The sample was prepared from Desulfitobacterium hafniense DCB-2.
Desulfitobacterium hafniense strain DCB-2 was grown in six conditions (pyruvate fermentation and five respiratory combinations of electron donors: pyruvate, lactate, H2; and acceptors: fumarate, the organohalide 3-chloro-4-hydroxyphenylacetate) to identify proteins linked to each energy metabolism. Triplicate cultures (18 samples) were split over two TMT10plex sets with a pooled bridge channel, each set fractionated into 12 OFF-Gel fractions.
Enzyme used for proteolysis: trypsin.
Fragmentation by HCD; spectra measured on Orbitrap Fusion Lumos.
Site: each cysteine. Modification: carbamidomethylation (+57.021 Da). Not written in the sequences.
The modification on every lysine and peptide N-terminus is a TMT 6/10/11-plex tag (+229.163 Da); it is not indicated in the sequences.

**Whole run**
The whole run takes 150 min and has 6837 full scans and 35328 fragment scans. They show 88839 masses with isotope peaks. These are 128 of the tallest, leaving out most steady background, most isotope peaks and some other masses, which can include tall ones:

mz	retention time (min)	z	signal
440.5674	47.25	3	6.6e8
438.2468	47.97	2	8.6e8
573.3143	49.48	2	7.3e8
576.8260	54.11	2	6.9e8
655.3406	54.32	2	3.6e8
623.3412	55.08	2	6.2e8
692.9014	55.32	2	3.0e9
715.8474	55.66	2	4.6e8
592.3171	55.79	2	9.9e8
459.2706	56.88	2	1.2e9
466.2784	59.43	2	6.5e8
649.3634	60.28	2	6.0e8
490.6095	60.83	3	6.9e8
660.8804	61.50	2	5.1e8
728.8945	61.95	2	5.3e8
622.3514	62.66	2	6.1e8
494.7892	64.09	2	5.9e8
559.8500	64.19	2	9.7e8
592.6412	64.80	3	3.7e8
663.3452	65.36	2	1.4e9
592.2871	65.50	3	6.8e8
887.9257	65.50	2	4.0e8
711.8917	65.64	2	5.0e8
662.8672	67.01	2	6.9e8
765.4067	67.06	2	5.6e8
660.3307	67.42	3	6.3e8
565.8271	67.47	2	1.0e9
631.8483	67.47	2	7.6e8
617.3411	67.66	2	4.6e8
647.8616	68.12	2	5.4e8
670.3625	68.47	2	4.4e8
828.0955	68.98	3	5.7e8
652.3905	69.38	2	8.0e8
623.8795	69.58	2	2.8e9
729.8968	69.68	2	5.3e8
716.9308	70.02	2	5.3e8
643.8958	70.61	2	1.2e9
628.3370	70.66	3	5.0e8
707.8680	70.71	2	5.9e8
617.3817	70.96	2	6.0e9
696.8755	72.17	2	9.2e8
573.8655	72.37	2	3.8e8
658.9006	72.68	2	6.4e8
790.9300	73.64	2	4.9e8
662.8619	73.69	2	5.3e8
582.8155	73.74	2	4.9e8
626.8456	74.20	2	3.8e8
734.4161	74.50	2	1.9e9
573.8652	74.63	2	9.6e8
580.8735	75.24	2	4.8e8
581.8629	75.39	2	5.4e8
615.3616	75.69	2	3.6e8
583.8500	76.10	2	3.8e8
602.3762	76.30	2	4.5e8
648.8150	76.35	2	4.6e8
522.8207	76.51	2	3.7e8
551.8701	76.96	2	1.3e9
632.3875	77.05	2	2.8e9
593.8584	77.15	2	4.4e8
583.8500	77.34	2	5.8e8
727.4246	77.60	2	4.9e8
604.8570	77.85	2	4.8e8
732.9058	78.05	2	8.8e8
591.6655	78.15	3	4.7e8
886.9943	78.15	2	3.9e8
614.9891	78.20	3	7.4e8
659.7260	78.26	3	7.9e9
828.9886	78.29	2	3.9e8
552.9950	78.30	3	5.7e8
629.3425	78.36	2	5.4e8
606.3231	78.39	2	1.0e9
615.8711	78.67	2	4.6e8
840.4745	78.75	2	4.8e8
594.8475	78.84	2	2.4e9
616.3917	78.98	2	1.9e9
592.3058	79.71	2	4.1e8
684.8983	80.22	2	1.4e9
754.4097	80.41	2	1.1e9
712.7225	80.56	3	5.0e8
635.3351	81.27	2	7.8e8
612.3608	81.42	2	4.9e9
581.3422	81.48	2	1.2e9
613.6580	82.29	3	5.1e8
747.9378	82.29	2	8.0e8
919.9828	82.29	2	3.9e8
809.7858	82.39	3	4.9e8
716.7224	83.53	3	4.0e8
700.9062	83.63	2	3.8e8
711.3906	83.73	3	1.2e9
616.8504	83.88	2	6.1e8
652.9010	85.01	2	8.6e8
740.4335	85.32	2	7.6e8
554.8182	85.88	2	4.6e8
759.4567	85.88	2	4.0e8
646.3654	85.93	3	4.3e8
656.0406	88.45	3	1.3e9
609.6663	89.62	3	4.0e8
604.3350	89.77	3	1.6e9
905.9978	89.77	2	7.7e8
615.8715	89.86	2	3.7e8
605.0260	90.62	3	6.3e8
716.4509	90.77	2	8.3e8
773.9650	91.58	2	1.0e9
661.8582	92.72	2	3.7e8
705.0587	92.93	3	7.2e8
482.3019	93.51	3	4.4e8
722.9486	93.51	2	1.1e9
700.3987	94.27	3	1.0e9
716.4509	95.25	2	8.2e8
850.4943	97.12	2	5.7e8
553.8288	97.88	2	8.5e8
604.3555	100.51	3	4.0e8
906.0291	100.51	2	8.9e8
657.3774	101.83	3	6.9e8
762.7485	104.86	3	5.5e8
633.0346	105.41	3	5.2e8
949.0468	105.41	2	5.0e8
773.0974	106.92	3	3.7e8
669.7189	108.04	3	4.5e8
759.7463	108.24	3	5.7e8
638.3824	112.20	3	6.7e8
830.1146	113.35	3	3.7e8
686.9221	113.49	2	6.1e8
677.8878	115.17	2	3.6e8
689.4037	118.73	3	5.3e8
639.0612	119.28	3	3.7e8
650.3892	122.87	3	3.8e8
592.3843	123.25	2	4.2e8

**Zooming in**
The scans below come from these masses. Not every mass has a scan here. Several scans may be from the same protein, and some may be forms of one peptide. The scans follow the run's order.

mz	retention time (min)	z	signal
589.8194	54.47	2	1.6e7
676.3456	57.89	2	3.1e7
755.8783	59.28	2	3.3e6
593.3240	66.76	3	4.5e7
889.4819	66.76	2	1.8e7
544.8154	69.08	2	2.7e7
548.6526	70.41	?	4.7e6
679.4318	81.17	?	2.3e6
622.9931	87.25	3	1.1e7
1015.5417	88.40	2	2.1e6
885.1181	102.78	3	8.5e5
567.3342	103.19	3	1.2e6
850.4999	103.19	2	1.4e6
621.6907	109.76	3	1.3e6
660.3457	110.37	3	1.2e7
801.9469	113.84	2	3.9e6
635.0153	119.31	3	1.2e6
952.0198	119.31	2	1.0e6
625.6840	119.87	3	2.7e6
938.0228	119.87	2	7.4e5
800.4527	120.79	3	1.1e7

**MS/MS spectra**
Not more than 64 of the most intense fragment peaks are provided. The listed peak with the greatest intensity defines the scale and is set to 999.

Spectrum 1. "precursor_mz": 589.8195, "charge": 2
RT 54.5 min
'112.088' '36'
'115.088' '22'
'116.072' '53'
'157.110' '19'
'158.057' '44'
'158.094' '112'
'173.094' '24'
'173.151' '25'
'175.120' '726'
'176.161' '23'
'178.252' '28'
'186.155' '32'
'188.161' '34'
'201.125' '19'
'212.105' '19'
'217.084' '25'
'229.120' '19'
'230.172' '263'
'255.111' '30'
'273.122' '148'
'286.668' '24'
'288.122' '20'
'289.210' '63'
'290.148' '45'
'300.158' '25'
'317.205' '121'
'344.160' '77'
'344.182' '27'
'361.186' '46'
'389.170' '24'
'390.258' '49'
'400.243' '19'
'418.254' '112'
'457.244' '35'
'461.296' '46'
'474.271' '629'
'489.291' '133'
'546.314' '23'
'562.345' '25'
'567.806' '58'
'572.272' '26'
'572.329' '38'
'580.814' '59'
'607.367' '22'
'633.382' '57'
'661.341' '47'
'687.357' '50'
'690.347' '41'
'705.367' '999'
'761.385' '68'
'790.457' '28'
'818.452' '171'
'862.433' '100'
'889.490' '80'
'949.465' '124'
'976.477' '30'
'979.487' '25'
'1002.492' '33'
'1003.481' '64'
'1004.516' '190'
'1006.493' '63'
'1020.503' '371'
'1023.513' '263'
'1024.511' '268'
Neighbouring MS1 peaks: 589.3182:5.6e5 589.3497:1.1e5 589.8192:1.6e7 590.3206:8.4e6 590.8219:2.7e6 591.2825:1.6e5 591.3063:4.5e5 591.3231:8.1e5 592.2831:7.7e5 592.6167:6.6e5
Fragment ions: y1 +R at 175.120; y2 +D at 290.148; y3 +A at 361.186; y4 +L at 474.271; y6 +TD at 690.347; y7 +A at 761.385; y8 +T at 862.433; b1 +S at 317.205; b2 +T at 418.254; b3 +A at 489.291; b5 +TD at 705.367; b6 +L at 818.452; b7 +A at 889.490; b8 +D at 1004.516; y1-H2O at 157.110; y1-NH3 at 158.094; y2-NH3 at 273.122; y3-NH3 at 344.160; y4-NH3 at 457.244; y5-NH3 at 572.272; b2-H2O at 400.243; b4-H2O at 572.329; b5-H2O at 687.357; a1 at 289.210; a2 at 390.258; a3 at 461.296; a6 at 790.457; precursor-H2O^2+ at 580.814; int TA at 173.094; int DL-CO at 201.125; int TD at 217.084; int DL at 229.120; int ATD at 288.122; int DLA at 300.158; int TATD at 389.170; imm(R-NH3) at 112.088; whole tag at 230.172
Interpretation: STATDLADR [near certain]

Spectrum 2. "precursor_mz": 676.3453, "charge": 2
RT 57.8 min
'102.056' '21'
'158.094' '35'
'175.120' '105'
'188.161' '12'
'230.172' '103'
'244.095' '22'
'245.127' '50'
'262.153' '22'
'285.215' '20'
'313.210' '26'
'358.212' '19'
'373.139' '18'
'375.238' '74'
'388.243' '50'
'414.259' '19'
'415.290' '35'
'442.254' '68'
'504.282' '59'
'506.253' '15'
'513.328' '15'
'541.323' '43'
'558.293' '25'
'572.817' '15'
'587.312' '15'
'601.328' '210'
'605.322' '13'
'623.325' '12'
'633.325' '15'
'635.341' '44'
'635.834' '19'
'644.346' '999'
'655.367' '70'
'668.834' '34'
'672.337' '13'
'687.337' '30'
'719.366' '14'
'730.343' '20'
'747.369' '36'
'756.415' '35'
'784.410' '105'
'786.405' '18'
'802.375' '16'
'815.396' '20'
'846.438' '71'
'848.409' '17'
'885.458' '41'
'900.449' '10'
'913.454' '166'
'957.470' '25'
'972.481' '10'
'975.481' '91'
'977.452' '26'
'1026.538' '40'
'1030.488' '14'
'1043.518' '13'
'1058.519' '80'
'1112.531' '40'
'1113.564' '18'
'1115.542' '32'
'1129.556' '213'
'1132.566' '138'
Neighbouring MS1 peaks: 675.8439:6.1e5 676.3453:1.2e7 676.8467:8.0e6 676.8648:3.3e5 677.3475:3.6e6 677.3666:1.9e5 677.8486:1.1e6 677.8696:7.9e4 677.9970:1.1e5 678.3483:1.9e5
Fragment ions: y1 +R at 175.120; y2 +S at 262.153; y3 +L at 375.238; y4 +E at 504.282; y5 +E at 633.325; y6 +N at 747.369; y7 +V at 846.438; y8 +E at 975.481; b2 +M[Oxidation]E at 506.253; b3 +V at 605.322; b4 +N at 719.366; b5 +E at 848.409; b6 +E at 977.452; y1-NH3 at 158.094; y2-NH3 at 245.127; y3-NH3 at 358.212; y6-NH3 at 730.343; y8-H2O at 957.470; b2-CH4SO at 442.254; b3-CH4SO at 541.323; b3-H2O at 587.312; b4-CH4SO at 655.367; b5-CH4SO at 784.410; b6-CH4SO at 913.454; b7-CH4SO at 1026.538; precursor-CH4SO^2+ at 644.346; imm(E) at 102.056; whole tag at 230.172
Interpretation: M[Oxidation]EVNEELSR [near certain]

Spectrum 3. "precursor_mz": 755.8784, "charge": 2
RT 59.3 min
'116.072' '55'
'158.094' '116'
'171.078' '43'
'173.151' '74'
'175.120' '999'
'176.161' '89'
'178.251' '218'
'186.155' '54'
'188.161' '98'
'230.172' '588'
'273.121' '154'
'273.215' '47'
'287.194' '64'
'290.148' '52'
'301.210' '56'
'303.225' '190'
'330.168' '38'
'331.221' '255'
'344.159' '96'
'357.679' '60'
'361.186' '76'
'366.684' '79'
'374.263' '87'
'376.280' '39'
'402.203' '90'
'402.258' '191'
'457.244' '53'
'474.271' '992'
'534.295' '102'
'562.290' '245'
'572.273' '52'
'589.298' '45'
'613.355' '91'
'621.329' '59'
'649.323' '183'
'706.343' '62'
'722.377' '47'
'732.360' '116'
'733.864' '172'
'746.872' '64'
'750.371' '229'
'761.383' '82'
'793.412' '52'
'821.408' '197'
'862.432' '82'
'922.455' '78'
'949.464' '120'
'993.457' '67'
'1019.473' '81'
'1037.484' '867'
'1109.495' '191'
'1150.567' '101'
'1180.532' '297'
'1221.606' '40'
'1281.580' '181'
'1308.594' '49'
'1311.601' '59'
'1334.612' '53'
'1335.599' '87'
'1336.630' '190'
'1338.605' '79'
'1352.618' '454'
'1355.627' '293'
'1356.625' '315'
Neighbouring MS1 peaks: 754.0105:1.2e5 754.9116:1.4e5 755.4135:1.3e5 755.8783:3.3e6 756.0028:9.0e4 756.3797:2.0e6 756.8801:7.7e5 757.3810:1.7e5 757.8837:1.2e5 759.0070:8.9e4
Compared with scan 1, the neutral mass is about 332.12 Da heavier. Shared peaks include scan 1's y1, y2, y3, y4, y7 and y8. Moved by the same mass: that scan's b1 to 649.323 (b4 here), b2 to 750.371 (b5 here), b3 to 821.408 (b6 here), b5 to 1037.484 (b8 here), b6 to 1150.567 (b9 here).
Fragment ions: y1 +R at 175.120; y2 +D at 290.148; y3 +A at 361.186; y4 +L at 474.271; y5 +D at 589.298; y7 +AT at 761.383; y8 +T at 862.432; y9 +S at 949.464; y10 +C at 1109.495; y11 +A at 1180.532; b1 +T at 331.221; b2 +A at 402.258; b3 +C at 562.290; b4 +S at 649.323; b5 +T at 750.371; b6 +A at 821.408; b7 +T at 922.455; b8 +D at 1037.484; b9 +L at 1150.567; b10 +A at 1221.606; b11 +D at 1336.630; y1-NH3 at 158.094; y2-NH3 at 273.121; y3-NH3 at 344.159; y4-NH3 at 457.244; y5-NH3 at 572.273; b5-H2O at 732.360; b8-H2O at 1019.473; a1 at 303.225; a2 at 374.263; a3 at 534.295; a4 at 621.329; a5 at 722.377; a6 at 793.412; precursor-H2O^2+ at 746.872; int TDL at 330.168; whole tag at 230.172
Interpretation: TACSTATDLADR [near certain]

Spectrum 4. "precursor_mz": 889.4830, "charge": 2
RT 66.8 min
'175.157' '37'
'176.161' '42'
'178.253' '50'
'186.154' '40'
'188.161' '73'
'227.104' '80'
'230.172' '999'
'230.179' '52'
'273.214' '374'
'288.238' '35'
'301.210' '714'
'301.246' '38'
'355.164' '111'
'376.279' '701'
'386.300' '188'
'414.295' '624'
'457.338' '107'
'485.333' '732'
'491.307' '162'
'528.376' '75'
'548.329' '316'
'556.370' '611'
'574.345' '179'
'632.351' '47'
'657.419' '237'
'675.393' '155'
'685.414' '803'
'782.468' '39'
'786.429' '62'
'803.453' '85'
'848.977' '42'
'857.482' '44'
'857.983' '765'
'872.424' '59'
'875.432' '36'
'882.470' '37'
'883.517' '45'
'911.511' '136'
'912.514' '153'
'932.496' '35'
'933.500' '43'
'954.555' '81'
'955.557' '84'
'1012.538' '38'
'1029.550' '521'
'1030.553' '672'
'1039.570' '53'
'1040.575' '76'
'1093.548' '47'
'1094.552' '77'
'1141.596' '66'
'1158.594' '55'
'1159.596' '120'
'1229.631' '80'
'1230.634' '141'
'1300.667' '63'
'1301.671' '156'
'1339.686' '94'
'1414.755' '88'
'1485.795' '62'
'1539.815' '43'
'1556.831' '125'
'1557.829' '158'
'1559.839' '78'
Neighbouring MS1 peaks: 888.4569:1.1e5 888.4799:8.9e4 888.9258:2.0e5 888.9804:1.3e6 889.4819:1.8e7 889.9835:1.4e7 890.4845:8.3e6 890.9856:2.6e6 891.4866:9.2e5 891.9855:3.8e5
Fragment ions: y1 +K at 376.279; y2 +D at 491.307; y7 at 1093.548; b1 +A at 301.210; b2 +L at 414.295; b3 +A at 485.333; b4 +A at 556.370; b5 +E at 685.414; b6 +P at 782.468; b7 +E at 911.511; b8 +Q at 1039.570; y3-CH4SO at 574.345; y4-CH4SO at 675.393; y5-CH4SO at 803.453; y6-CH4SO at 932.496; y7-CH4SO at 1029.550; y8-CH4SO at 1158.594; y9-CH4SO at 1229.631; y10-CH4SO at 1300.667; a1 at 273.214; a2 at 386.300; a3 at 457.338; a4 at 528.376; a5 at 657.419; a7 at 883.517; precursor-CH4SO^2+ at 857.482; int EP at 227.104; int PEQ at 355.164; whole tag at 230.172; b7 13C at 912.514; y7-CH4SO 13C at 1030.553
Interpretation: ALAAEPEQTM[Oxidation]DK [near certain]

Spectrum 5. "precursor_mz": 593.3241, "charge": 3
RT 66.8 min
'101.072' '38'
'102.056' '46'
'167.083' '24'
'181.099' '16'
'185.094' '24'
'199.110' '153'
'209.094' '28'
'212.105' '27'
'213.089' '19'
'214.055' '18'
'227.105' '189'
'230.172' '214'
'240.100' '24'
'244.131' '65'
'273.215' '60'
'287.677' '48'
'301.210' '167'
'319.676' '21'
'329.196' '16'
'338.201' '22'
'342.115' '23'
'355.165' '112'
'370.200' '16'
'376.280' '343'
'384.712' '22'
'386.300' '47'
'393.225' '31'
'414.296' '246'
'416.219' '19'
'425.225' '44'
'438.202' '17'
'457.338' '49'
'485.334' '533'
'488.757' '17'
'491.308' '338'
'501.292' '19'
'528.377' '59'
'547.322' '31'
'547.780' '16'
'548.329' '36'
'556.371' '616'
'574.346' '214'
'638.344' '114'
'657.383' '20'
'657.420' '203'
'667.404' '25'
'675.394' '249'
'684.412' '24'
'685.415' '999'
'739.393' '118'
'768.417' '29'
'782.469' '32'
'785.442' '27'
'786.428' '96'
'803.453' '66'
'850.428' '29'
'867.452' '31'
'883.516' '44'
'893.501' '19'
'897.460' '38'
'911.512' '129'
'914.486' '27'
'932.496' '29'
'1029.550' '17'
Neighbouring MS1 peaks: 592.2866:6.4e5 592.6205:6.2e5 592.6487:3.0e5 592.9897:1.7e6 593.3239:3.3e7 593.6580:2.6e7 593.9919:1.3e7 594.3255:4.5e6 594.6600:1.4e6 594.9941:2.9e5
The same neutral mass as scan 4, at another charge and at about the same time. Shared peaks include scan 4's b2, b3, b4, b5, b6, b7, y1 and y2.
Fragment ions: y1 +K at 376.280; y2 +D at 491.308; y3 +M[Oxidation] at 638.344; y3^2+ at 319.676; y4 +T at 739.393; y4^2+ at 370.200; y5 +Q at 867.452; b1 +A at 301.210; b2 +L at 414.296; b3 +A at 485.334; b4 +A at 556.371; b5 +E at 685.415; b6 +P at 782.469; b7 +E at 911.512; y3-CH4SO at 574.346; y3-CH4SO^2+ at 287.677; y4-CH4SO at 675.394; y4-CH4SO^2+ at 338.201; y5-CH4SO at 803.453; y5-NH3 at 850.428; y5-H2O^2+ at 425.225; y6-CH4SO at 932.496; y7-CH4SO at 1029.550; b5-H2O at 667.404; b7-H2O at 893.501; a1 at 273.215; a2 at 386.300; a3 at 457.338; a4 at 528.377; a5 at 657.420; a7 at 883.516; int EP-CO at 199.110; int EP-H2O at 209.094; int EP at 227.105; int PEQ at 355.165; imm(Q) at 101.072; imm(E) at 102.056; whole tag at 230.172
Interpretation: ALAAEPEQTM[Oxidation]DK [near certain]

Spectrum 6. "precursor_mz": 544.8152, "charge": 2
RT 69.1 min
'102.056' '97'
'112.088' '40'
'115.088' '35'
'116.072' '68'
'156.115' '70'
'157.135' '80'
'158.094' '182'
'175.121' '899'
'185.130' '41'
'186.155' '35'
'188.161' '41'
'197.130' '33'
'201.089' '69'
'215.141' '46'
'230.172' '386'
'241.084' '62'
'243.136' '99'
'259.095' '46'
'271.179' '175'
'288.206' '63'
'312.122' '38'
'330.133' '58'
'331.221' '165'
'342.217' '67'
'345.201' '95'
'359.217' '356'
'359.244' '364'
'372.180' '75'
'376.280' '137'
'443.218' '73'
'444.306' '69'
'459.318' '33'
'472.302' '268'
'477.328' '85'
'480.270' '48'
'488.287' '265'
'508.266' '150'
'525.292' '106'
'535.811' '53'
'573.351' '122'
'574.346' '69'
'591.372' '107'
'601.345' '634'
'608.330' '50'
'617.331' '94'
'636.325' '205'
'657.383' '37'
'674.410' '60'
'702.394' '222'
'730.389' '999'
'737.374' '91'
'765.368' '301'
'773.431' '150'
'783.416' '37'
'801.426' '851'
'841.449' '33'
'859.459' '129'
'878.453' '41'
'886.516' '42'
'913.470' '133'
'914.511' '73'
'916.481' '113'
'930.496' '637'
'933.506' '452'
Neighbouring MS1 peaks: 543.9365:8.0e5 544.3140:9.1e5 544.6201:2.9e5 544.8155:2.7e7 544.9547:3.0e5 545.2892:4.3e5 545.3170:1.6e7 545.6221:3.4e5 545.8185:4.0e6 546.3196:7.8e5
Fragment ions: y1 +R at 175.121; y2 +I at 288.206; y3 +A at 359.244; y4 +E at 488.287; y5 +E at 617.331; b1 +E at 359.217; b2 +L at 472.302; b3 +E at 601.345; b4 +E at 730.389; b5 +A at 801.426; b6 +I at 914.511; y1-NH3 at 158.094; y2-NH3 at 271.179; y3-NH3 at 342.217; b5-H2O at 783.416; a1 at 331.221; a2 at 444.306; a3 at 573.351; a4 at 702.394; a5 at 773.431; a6 at 886.516; precursor-H2O^2+ at 535.811; int AI-CO at 157.135; int AI at 185.130; int EA at 201.089; int LE-CO at 215.141; int EE-H2O at 241.084; int LE at 243.136; int EE at 259.095; int EEA-H2O at 312.122; int EEA at 330.133; int LEE at 372.180; int LEEA at 443.218; imm(E) at 102.056; imm(R-NH3) at 112.088; whole tag at 230.172
Interpretation: ELEEAIR [near certain]

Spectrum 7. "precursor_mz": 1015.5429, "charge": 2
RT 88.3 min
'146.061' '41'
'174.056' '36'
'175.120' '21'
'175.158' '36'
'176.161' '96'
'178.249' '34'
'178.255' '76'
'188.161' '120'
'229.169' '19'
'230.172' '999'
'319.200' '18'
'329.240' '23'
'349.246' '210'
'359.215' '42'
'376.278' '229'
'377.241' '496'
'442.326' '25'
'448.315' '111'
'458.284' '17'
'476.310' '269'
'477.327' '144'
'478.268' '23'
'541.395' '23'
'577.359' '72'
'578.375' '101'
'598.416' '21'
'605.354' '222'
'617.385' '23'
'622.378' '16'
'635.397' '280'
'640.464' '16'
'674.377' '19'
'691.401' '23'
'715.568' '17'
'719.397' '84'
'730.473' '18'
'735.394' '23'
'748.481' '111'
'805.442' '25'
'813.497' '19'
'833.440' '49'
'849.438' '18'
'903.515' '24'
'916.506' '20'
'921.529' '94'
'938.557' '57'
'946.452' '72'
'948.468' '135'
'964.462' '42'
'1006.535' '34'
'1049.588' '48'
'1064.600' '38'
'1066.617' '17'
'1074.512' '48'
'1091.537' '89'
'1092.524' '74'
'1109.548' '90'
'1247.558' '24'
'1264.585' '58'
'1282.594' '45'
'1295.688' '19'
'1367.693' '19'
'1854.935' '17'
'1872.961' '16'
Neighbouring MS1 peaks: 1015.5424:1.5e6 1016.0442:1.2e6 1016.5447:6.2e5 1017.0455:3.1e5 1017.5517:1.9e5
Fragment ions: none made
Interpretation: unknown

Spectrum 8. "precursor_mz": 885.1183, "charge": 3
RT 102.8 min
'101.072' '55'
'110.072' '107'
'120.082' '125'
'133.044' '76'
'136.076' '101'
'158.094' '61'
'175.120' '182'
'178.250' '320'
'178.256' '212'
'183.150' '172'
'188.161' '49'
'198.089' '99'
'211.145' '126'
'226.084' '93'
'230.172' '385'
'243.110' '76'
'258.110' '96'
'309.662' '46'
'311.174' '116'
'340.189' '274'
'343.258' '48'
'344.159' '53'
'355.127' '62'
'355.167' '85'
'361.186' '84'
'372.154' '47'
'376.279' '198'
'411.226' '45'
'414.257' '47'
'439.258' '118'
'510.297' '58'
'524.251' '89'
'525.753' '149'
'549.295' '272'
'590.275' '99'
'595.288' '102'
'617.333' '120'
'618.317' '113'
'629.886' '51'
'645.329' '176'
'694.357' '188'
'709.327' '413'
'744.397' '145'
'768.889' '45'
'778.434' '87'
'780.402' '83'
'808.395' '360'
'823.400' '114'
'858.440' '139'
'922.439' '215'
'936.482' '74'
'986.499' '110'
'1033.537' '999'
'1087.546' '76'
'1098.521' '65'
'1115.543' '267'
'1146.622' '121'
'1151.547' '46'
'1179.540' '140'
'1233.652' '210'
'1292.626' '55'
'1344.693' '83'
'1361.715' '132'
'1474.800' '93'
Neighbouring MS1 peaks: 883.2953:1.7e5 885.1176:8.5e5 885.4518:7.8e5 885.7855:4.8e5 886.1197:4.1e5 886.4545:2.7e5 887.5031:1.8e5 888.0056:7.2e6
Fragment ions: y1 +R at 175.120; y3 +GE at 361.186; y4 +Y at 524.251; y5 +A at 595.288; y6 +V at 694.357; y7 +E at 823.400; y8 +L at 936.482; y9 +P at 1033.537; y10 +L at 1146.622; y11 +S at 1233.652; y11^2+ at 617.333; y12 +Q at 1361.715; y13 +I at 1474.800; b3 +M[Oxidation]TA at 549.295; b4 +C at 709.327; b5 +V at 808.395; b6 +N at 922.439; b8 +QE at 1179.540; b9 +I at 1292.626; y1-NH3 at 158.094; y3-NH3 at 344.159; y12-NH3 at 1344.693; b2-CH4SO at 414.257; b4-CH4SO at 645.329; b5-CH4SO at 744.397; b6-CH4SO at 858.440; b7-CH4SO at 986.499; b8-CH4SO at 1115.543; a5 at 780.402; a8 at 1151.547; int LP-CO at 183.150; int LP at 211.145; int NQ at 243.110; int QE at 258.110; int PLE at 340.189; int NQE at 372.154; int PLEV at 439.258; int PLEVA at 510.297; imm(Q) at 101.072; imm(C(cam)) at 133.044; imm(Y) at 136.076; whole tag at 230.172
Interpretation: M[Oxidation]TACVNQEIQSLPLEVAYGER [near certain]

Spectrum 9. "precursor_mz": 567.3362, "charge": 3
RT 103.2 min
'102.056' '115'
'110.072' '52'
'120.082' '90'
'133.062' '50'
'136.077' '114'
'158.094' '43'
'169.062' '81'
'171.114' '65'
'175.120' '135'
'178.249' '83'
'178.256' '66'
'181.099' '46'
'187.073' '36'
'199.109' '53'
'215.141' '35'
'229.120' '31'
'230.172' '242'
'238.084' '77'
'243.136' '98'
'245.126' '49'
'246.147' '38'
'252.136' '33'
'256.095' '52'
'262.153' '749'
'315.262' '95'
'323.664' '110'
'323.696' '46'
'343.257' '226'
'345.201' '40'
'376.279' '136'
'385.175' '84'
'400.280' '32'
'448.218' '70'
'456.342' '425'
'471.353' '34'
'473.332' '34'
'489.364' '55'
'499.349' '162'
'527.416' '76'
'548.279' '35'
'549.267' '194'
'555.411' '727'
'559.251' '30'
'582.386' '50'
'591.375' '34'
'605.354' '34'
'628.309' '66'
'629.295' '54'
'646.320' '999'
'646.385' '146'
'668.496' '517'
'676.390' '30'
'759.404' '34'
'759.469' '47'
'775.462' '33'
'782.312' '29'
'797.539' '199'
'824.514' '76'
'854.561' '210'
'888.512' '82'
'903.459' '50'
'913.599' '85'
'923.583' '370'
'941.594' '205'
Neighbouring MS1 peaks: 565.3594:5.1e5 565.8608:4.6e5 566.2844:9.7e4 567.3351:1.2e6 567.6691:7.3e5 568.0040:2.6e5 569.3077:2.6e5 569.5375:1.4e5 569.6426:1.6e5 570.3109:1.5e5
Fragment ions: y1 +R at 175.120; y2 +S at 262.153; y4 +AD at 448.218; y5 +T at 549.267; y6 +P at 646.320; y6^2+ at 323.664; y7 +I at 759.404; y9 +GS at 903.459; b1 +I at 343.257; b2 +L at 456.342; b3 +V at 555.411; b4 +L at 668.496; b5 +E at 797.539; b6 +G at 854.561; b7 +S at 941.594; y1-NH3 at 158.094; y2-NH3 at 245.126; y6-H2O at 628.309; y6-NH3 at 629.295; b7-H2O at 923.583; a1 at 315.262; a3 at 527.416; a7 at 913.599; int EG-H2O at 169.062; int PT-CO at 171.114; int PT-H2O at 181.099; int EG at 187.073; int PT at 199.109; int LE-CO at 215.141; int LE at 243.136; int PTAD at 385.175; imm(E) at 102.056; whole tag at 230.172
Interpretation: ILVLEGSIPTADSR [near certain]

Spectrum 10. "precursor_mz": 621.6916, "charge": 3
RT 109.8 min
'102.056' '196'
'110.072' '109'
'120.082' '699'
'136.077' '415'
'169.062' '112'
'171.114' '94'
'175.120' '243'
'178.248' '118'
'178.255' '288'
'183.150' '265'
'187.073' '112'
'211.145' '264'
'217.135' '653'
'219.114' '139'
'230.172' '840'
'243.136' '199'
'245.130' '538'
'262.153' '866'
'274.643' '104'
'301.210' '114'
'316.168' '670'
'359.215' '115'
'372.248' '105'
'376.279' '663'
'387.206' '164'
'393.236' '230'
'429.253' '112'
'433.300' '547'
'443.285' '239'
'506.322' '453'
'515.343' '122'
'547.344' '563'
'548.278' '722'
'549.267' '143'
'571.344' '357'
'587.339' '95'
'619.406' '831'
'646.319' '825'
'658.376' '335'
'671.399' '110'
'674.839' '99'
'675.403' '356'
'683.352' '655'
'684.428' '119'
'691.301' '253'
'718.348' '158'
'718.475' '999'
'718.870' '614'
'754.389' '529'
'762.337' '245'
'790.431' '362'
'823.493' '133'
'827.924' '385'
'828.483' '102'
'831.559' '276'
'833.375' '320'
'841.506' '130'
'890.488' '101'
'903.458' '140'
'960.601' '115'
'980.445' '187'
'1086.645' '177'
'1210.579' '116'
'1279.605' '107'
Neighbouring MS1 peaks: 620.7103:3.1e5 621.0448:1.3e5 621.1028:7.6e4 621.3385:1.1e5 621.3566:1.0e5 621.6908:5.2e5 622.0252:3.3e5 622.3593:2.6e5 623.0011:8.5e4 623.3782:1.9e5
Against scan 9, the neutral mass is about 163.07 Da heavier. The peaks in common include that scan's y1, y2, y5, y6 and y9. Moved by the same mass: scan 9's b1 to 506.322 (b2 here), b2 to 619.406 (b3 here), b3 to 718.475 (b4 here), b4 to 831.559 (b5 here), b5 to 960.601 (b6 here).
Fragment ions: y1 +R at 175.120; y2 +S at 262.153; y5 +TAD at 549.267; y6 +P at 646.319; y9 +GSI at 903.458; b1 +Y at 393.236; b2 +I at 506.322; b3 +L at 619.406; b4 +V at 718.475; b5 +L at 831.559; b6 +E at 960.601; b8-H2O at 1086.645; imm(E) at 102.056; imm(Y) at 136.077; whole tag at 230.172
Interpretation: YILVLEGSIPTADSR [near certain]

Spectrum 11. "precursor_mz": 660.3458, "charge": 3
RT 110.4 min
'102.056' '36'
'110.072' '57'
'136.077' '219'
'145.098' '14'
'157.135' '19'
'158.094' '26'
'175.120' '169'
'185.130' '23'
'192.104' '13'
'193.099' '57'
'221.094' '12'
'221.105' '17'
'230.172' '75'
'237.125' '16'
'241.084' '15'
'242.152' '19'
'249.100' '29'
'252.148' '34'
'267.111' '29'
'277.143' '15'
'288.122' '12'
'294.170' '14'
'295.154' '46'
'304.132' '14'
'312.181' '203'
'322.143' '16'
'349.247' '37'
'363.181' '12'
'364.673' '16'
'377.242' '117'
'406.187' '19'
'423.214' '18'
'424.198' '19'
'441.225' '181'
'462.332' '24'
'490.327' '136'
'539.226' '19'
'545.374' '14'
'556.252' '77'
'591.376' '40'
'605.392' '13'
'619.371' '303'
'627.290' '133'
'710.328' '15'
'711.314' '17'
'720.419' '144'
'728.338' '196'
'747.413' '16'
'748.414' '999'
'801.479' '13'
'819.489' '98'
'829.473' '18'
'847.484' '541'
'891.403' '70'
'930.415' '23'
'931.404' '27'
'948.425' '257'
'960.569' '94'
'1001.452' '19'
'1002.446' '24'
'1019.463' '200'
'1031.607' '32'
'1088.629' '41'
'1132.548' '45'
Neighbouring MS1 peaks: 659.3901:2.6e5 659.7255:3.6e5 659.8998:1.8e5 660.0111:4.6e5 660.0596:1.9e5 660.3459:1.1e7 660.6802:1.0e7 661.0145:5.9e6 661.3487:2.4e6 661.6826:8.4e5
Fragment ions: y1 +R at 175.120; y2 +H at 312.181; y3 +E at 441.225; y4 +D at 556.252; y5 +A at 627.290; y6 +T at 728.338; y6^2+ at 364.673; y7 +Y at 891.403; y8 +G at 948.425; y9 +A at 1019.463; y10 +L at 1132.548; b1 +F at 377.242; b2 +L at 490.327; b3 +E at 619.371; b4 +E at 748.414; b5 +V at 847.484; b6 +L at 960.569; b7 +A at 1031.607; b8 +G at 1088.629; y1-NH3 at 158.094; y2-H2O at 294.170; y2-NH3 at 295.154; y3-H2O at 423.214; y3-NH3 at 424.198; y4-NH3 at 539.226; y6-H2O at 710.328; y6-NH3 at 711.314; y8-H2O at 930.415; y8-NH3 at 931.404; y9-H2O at 1001.452; y9-NH3 at 1002.446; b5-H2O at 829.473; a1 at 349.247; a2 at 462.332; a3 at 591.376; a4 at 720.419; a5 at 819.489; int LA-CO at 157.135; int LA at 185.130; int GY-CO at 193.099; int GY at 221.094; int LAG at 242.152; int EH-H2O at 249.100; int EH at 267.111; int TAD at 288.122; int GYT-H2O at 304.132; int GYT at 322.143; imm(E) at 102.056; imm(H) at 110.072; imm(Y) at 136.077; whole tag at 230.172
Interpretation: FLEEVLAGYTADEHR [near certain]

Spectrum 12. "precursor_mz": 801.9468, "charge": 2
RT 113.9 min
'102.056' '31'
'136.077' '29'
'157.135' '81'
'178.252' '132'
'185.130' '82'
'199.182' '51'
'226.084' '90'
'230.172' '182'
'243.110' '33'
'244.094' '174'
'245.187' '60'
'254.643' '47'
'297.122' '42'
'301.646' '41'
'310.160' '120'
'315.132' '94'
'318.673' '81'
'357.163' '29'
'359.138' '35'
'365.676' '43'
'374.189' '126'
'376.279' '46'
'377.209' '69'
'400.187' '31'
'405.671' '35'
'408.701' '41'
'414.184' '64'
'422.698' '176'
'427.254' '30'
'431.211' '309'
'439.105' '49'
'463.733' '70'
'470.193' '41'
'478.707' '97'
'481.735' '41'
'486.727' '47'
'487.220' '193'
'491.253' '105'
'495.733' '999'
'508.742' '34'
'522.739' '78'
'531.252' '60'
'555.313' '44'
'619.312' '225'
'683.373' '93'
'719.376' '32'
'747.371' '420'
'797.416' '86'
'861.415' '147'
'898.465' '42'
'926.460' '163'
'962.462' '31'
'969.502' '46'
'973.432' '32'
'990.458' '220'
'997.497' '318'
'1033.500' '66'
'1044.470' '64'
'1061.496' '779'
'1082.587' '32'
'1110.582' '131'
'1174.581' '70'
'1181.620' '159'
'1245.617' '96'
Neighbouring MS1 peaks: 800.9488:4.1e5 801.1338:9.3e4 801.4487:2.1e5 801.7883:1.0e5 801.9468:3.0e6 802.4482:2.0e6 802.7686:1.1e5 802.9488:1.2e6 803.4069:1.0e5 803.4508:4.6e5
Fragment ions: y2 +LL at 245.187; b1 +M[Oxidation] at 377.209; b2 +N at 491.253; b3 +Q at 619.312; b4 +Q at 747.371; b5 +N at 861.415; b6 +E at 990.458; b7 +A at 1061.496; b8 +I at 1174.581; b9 +A at 1245.617; b2-CH4SO at 427.254; b3-CH4SO at 555.313; b4-CH4SO at 683.373; b5-CH4SO at 797.416; b6-CH4SO at 926.460; b6-NH3 at 973.432; b7-CH4SO at 997.497; b7-NH3 at 1044.470; b8-CH4SO at 1110.582; b9-CH4SO at 1181.620; a4 at 719.376; a6 at 962.462; a7 at 1033.500; int NEA-H2O at 297.122; int NEA at 315.132; imm(E) at 102.056; whole tag at 230.172
Interpretation: M[Oxidation]NQQNEAIAILL [near certain]

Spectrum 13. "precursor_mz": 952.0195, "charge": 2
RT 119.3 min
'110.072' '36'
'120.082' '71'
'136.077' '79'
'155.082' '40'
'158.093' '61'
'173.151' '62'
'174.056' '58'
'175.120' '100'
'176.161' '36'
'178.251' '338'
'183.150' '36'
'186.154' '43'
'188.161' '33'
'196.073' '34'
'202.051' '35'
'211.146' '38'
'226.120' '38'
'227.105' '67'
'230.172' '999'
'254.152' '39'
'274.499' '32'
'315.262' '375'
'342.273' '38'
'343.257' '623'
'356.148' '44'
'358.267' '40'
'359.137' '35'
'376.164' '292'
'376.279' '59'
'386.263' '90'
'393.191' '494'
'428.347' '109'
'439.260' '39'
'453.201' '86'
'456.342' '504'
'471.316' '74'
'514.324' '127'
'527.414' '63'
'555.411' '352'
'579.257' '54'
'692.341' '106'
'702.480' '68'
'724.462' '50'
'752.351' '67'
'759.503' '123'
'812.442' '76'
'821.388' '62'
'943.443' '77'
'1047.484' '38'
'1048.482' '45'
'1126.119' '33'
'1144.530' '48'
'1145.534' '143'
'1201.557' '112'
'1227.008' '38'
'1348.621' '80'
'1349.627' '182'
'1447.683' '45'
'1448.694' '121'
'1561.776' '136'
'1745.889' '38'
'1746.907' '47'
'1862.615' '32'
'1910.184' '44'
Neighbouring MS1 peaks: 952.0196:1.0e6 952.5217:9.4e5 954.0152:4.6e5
Fragment ions: y1 +R at 175.120; y2 +W[Dioxidation] at 393.191; y4 +AD at 579.257; y5 +L at 692.341; y6 +E at 821.388; y8 +PE at 1047.484; y9 +P at 1144.530; y10 +G at 1201.557; y11 +F at 1348.621; b1 +I at 343.257; b2 +I at 456.342; b3 +V at 555.411; b4 +F at 702.480; b5 +G at 759.503; y1-NH3 at 158.093; y2-NH3 at 376.164; a1 at 315.262; a2 at 428.347; a3 at 527.414; int GP at 155.082; int PE at 227.105; int PEE at 356.148; int PPEE at 453.201; imm(F) at 120.082; whole tag at 230.172; y8 13C at 1048.482
Interpretation: IIVFGPPEELADW[Dioxidation]R [very likely]

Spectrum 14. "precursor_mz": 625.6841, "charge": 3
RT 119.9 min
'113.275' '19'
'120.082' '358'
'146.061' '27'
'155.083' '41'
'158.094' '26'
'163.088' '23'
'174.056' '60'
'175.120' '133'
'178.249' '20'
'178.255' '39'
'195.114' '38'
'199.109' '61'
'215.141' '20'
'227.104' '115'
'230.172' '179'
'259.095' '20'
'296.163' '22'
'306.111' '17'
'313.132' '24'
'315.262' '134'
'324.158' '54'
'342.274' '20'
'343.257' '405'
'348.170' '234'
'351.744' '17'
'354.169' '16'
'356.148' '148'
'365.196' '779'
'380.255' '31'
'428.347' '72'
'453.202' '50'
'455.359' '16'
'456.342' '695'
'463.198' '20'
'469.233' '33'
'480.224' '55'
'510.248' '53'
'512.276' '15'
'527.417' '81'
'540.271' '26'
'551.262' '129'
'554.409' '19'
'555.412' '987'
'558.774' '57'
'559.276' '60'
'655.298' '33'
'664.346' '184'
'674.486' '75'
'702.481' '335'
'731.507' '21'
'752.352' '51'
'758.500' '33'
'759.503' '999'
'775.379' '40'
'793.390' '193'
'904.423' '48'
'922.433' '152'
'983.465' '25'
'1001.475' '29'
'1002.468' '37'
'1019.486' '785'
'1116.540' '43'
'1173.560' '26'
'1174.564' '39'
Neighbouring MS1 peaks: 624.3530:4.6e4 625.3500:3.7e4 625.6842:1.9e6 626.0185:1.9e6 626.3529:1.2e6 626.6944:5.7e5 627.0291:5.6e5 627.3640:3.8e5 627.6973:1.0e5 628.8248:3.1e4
Against scan 13, the neutral mass is about 27.99 Da lighter. Shared peaks include that scan's b1, b2, b3, b4, b5 and y1. Shifted by that mass: that scan's y2 to 365.196, y4 to 551.262, y5 to 664.346, y6 to 793.390, y8 to 1019.486.
Fragment ions: y1 +R at 175.120; y2 +W[Trp->Kynurenin] at 365.196; y3 +D at 480.224; y4 +A at 551.262; y5 +L at 664.346; y6 +E at 793.390; y7 +E at 922.433; y8 +P at 1019.486; y8^2+ at 510.248; y9 +P at 1116.540; y9^2+ at 558.774; y10 +G at 1173.560; b1 +I at 343.257; b2 +I at 456.342; b3 +V at 555.412; b4 +F at 702.481; b5 +G at 759.503; y1-NH3 at 158.094; y2-NH3 at 348.170; y3-NH3 at 463.198; y6-H2O at 775.379; y7-H2O at 904.423; y8-H2O at 1001.475; y8-NH3 at 1002.468; a1 at 315.262; a2 at 428.347; a3 at 527.417; a4 at 674.486; a5 at 731.507; int GP at 155.083; int PP at 195.114; int PE-CO at 199.109; int PE at 227.104; int EE at 259.095; int DW[Trp->Kynurenin] at 306.111; int PPE at 324.158; int PEE at 356.148; int PPEE at 453.202; int PEEL at 469.233; int PEELA at 540.271; int PEELAD at 655.298; imm(F) at 120.082; whole tag at 230.172; y9^2+ 13C at 559.276
Interpretation: IIVFGPPEELADW[Trp->Kynurenin]R [very likely]

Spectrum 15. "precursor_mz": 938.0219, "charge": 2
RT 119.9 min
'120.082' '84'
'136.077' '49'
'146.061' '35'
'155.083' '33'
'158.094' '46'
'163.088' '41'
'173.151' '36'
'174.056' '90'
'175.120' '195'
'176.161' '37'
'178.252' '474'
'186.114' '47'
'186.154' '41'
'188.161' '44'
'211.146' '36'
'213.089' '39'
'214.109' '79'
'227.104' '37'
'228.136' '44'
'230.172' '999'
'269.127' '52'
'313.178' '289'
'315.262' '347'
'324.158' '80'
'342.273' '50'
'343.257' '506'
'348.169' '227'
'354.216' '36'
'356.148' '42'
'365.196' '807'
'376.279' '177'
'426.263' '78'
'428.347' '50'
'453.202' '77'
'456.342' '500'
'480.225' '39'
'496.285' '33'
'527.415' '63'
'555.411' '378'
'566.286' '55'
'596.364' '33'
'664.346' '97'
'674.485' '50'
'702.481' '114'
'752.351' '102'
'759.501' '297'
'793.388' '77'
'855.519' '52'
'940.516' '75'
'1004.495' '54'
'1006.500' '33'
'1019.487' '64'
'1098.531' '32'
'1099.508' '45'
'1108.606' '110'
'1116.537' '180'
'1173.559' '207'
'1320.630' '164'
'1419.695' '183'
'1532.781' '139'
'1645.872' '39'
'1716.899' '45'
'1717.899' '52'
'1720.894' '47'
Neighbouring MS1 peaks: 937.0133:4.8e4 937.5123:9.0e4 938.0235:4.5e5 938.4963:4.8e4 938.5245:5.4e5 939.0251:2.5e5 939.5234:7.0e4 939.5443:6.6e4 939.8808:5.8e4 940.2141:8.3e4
The same neutral mass as scan 14, at another charge and at about the same time. Recurring here: that scan's y1, y2, y3, y5, y6, y8, y9 and y10.
Fragment ions: y1 +R at 175.120; y2 +W[Trp->Kynurenin] at 365.196; y3 +D at 480.225; y5 +LA at 664.346; y6 +E at 793.388; y8 +PE at 1019.487; y9 +P at 1116.537; y10 +G at 1173.559; y11 +F at 1320.630; y12 +V at 1419.695; y13 +I at 1532.781; b1 +I at 343.257; b2 +I at 456.342; b3 +V at 555.411; b4 +F at 702.481; b5 +G at 759.501; y1-NH3 at 158.094; y2-NH3 at 348.169; y7-NH3^2+ at 453.202; y9-H2O at 1098.531; y9-NH3 at 1099.508; a1 at 315.262; a2 at 428.347; a3 at 527.415; a4 at 674.485; int GP at 155.083; int PE at 227.104; int PPE at 324.158; int PEE at 356.148; int PPEEL at 566.286; imm(F) at 120.082; whole tag at 230.172
Interpretation: IIVFGPPEELADW[Trp->Kynurenin]R [very likely]

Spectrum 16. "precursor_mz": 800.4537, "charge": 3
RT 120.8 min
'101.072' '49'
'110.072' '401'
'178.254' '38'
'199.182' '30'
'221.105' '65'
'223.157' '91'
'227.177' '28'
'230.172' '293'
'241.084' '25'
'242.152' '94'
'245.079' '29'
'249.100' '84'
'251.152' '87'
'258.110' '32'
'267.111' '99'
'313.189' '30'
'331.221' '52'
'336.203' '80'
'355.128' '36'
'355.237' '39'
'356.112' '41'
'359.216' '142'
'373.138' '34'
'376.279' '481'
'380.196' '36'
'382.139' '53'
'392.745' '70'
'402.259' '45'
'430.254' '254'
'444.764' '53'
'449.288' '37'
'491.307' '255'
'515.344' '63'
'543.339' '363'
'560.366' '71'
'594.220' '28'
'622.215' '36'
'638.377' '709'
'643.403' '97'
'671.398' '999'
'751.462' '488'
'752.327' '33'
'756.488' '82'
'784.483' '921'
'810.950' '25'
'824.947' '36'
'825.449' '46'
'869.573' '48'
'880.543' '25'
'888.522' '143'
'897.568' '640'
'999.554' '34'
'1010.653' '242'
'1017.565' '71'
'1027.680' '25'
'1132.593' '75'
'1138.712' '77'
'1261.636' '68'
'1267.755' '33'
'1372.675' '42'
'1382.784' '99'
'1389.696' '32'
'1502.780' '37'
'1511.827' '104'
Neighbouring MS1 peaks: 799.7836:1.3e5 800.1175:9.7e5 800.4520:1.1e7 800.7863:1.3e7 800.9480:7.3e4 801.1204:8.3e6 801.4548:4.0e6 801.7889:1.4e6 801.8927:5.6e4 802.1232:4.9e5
Fragment ions: y1 +K at 376.279; y2 +D at 491.307; y3 +F at 638.377; y4 +L at 751.462; y5 +H at 888.522; y5^2+ at 444.764; y6 +E at 1017.565; y7 +D at 1132.593; y8 +E at 1261.636; y9 +Q at 1389.696; y10 +L at 1502.780; b1 +E at 359.216; b2 +A at 430.254; b3 +L at 543.339; b4 +Q at 671.398; b5 +L at 784.483; b6 +L at 897.568; b7 +L at 1010.653; b8 +Q at 1138.712; b9 +E at 1267.755; b10 +D at 1382.784; b11 +E at 1511.827; b12^2+ +H at 824.947; y6-H2O at 999.554; y9-NH3 at 1372.675; b6-NH3 at 880.543; a1 at 331.221; a2 at 402.259; a3 at 515.344; a4 at 643.403; a5 at 756.488; a6 at 869.573; int LL-CO at 199.182; int HL-CO at 223.157; int LL at 227.177; int LQ at 242.152; int ED at 245.079; int EH-H2O at 249.100; int HL at 251.152; int QE at 258.110; int EH at 267.111; int ALQ at 313.189; int QED-H2O at 355.128; int LQL at 355.237; int QED at 373.138; int EHL at 380.196; int DEH at 382.139; imm(Q) at 101.072; imm(H) at 110.072; whole tag at 230.172; b12^2+ 13C at 825.449
Interpretation: EALQLLLQEDEHLFDK [near certain]

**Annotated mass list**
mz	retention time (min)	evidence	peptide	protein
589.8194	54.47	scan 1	STATDLADR	Transcriptional regulator, MarR family (B8FVK9)
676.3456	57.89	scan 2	M[Oxidation]EVNEELSR	Transcriptional regulator, MarR family (B8FVK9)
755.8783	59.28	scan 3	TACSTATDLADR	Transcriptional regulator, MarR family (B8FVK9)
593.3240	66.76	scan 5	ALAAEPEQTM[Oxidation]DK	Cytoplasmic chaperone TorD family protein (B8FXT7)
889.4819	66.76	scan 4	ALAAEPEQTM[Oxidation]DK	Cytoplasmic chaperone TorD family protein (B8FXT7)
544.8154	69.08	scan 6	ELEEAIR	Transcriptional regulator, MarR family (B8FVK9)
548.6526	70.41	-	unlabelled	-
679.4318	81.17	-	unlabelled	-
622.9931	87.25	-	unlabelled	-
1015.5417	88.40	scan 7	unlabelled	-
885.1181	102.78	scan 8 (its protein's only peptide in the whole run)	M[Oxidation]TACVNQEIQSLPLEVAYGER	pfkA (rests on one peptide)
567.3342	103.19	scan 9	ILVLEGSIPTADSR	Hydrogenase (NiFe) small subunit HydA (B8G2D9)
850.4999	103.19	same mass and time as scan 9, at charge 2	ILVLEGSIPTADSR	Hydrogenase (NiFe) small subunit HydA (B8G2D9)
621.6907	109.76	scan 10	YILVLEGSIPTADSR	Hydrogenase (NiFe) small subunit HydA (B8G2D9)
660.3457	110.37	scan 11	FLEEVLAGYTADEHR	Transcriptional regulator, MarR family (B8FVK9)
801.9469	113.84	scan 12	M[Oxidation]NQQNEAIAILL	Cytoplasmic chaperone TorD family protein (B8FXT7)
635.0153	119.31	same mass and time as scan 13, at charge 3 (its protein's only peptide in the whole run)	IIVFGPPEELADW[Dioxidation]R	Cof-like hydrolase (B8FYX3) (rests on one peptide)
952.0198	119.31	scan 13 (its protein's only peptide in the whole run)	IIVFGPPEELADW[Dioxidation]R	Cof-like hydrolase (B8FYX3) (rests on one peptide)
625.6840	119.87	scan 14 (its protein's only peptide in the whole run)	IIVFGPPEELADW[Trp->Kynurenin]R	Cof-like hydrolase (B8FYX3) (rests on one peptide)
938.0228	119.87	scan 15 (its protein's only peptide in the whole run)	IIVFGPPEELADW[Trp->Kynurenin]R	Cof-like hydrolase (B8FYX3) (rests on one peptide)
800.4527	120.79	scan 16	EALQLLLQEDEHLFDK	Cytoplasmic chaperone TorD family protein (B8FXT7)

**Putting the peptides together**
- Scans 1, 2, 3, 6 and 11: 5 peptides of Transcriptional regulator, MarR family (Dhaf_4406, B8FVK9). These scans cover residues 1-16, 63-74 and 115-129 of its 168 residues.
- Scans 4, 5, 12 and 16: 3 peptides of Cytoplasmic chaperone TorD family protein (Dhaf_4691, B8FXT7). These scans cover residues 1-12, 45-60 and 71-82 of its 228 residues.
- Scans 9 and 10: 2 peptides of Hydrogenase (NiFe) small subunit HydA (Dhaf_3271, B8G2D9). These scans cover residues 119-133 of its 316 residues.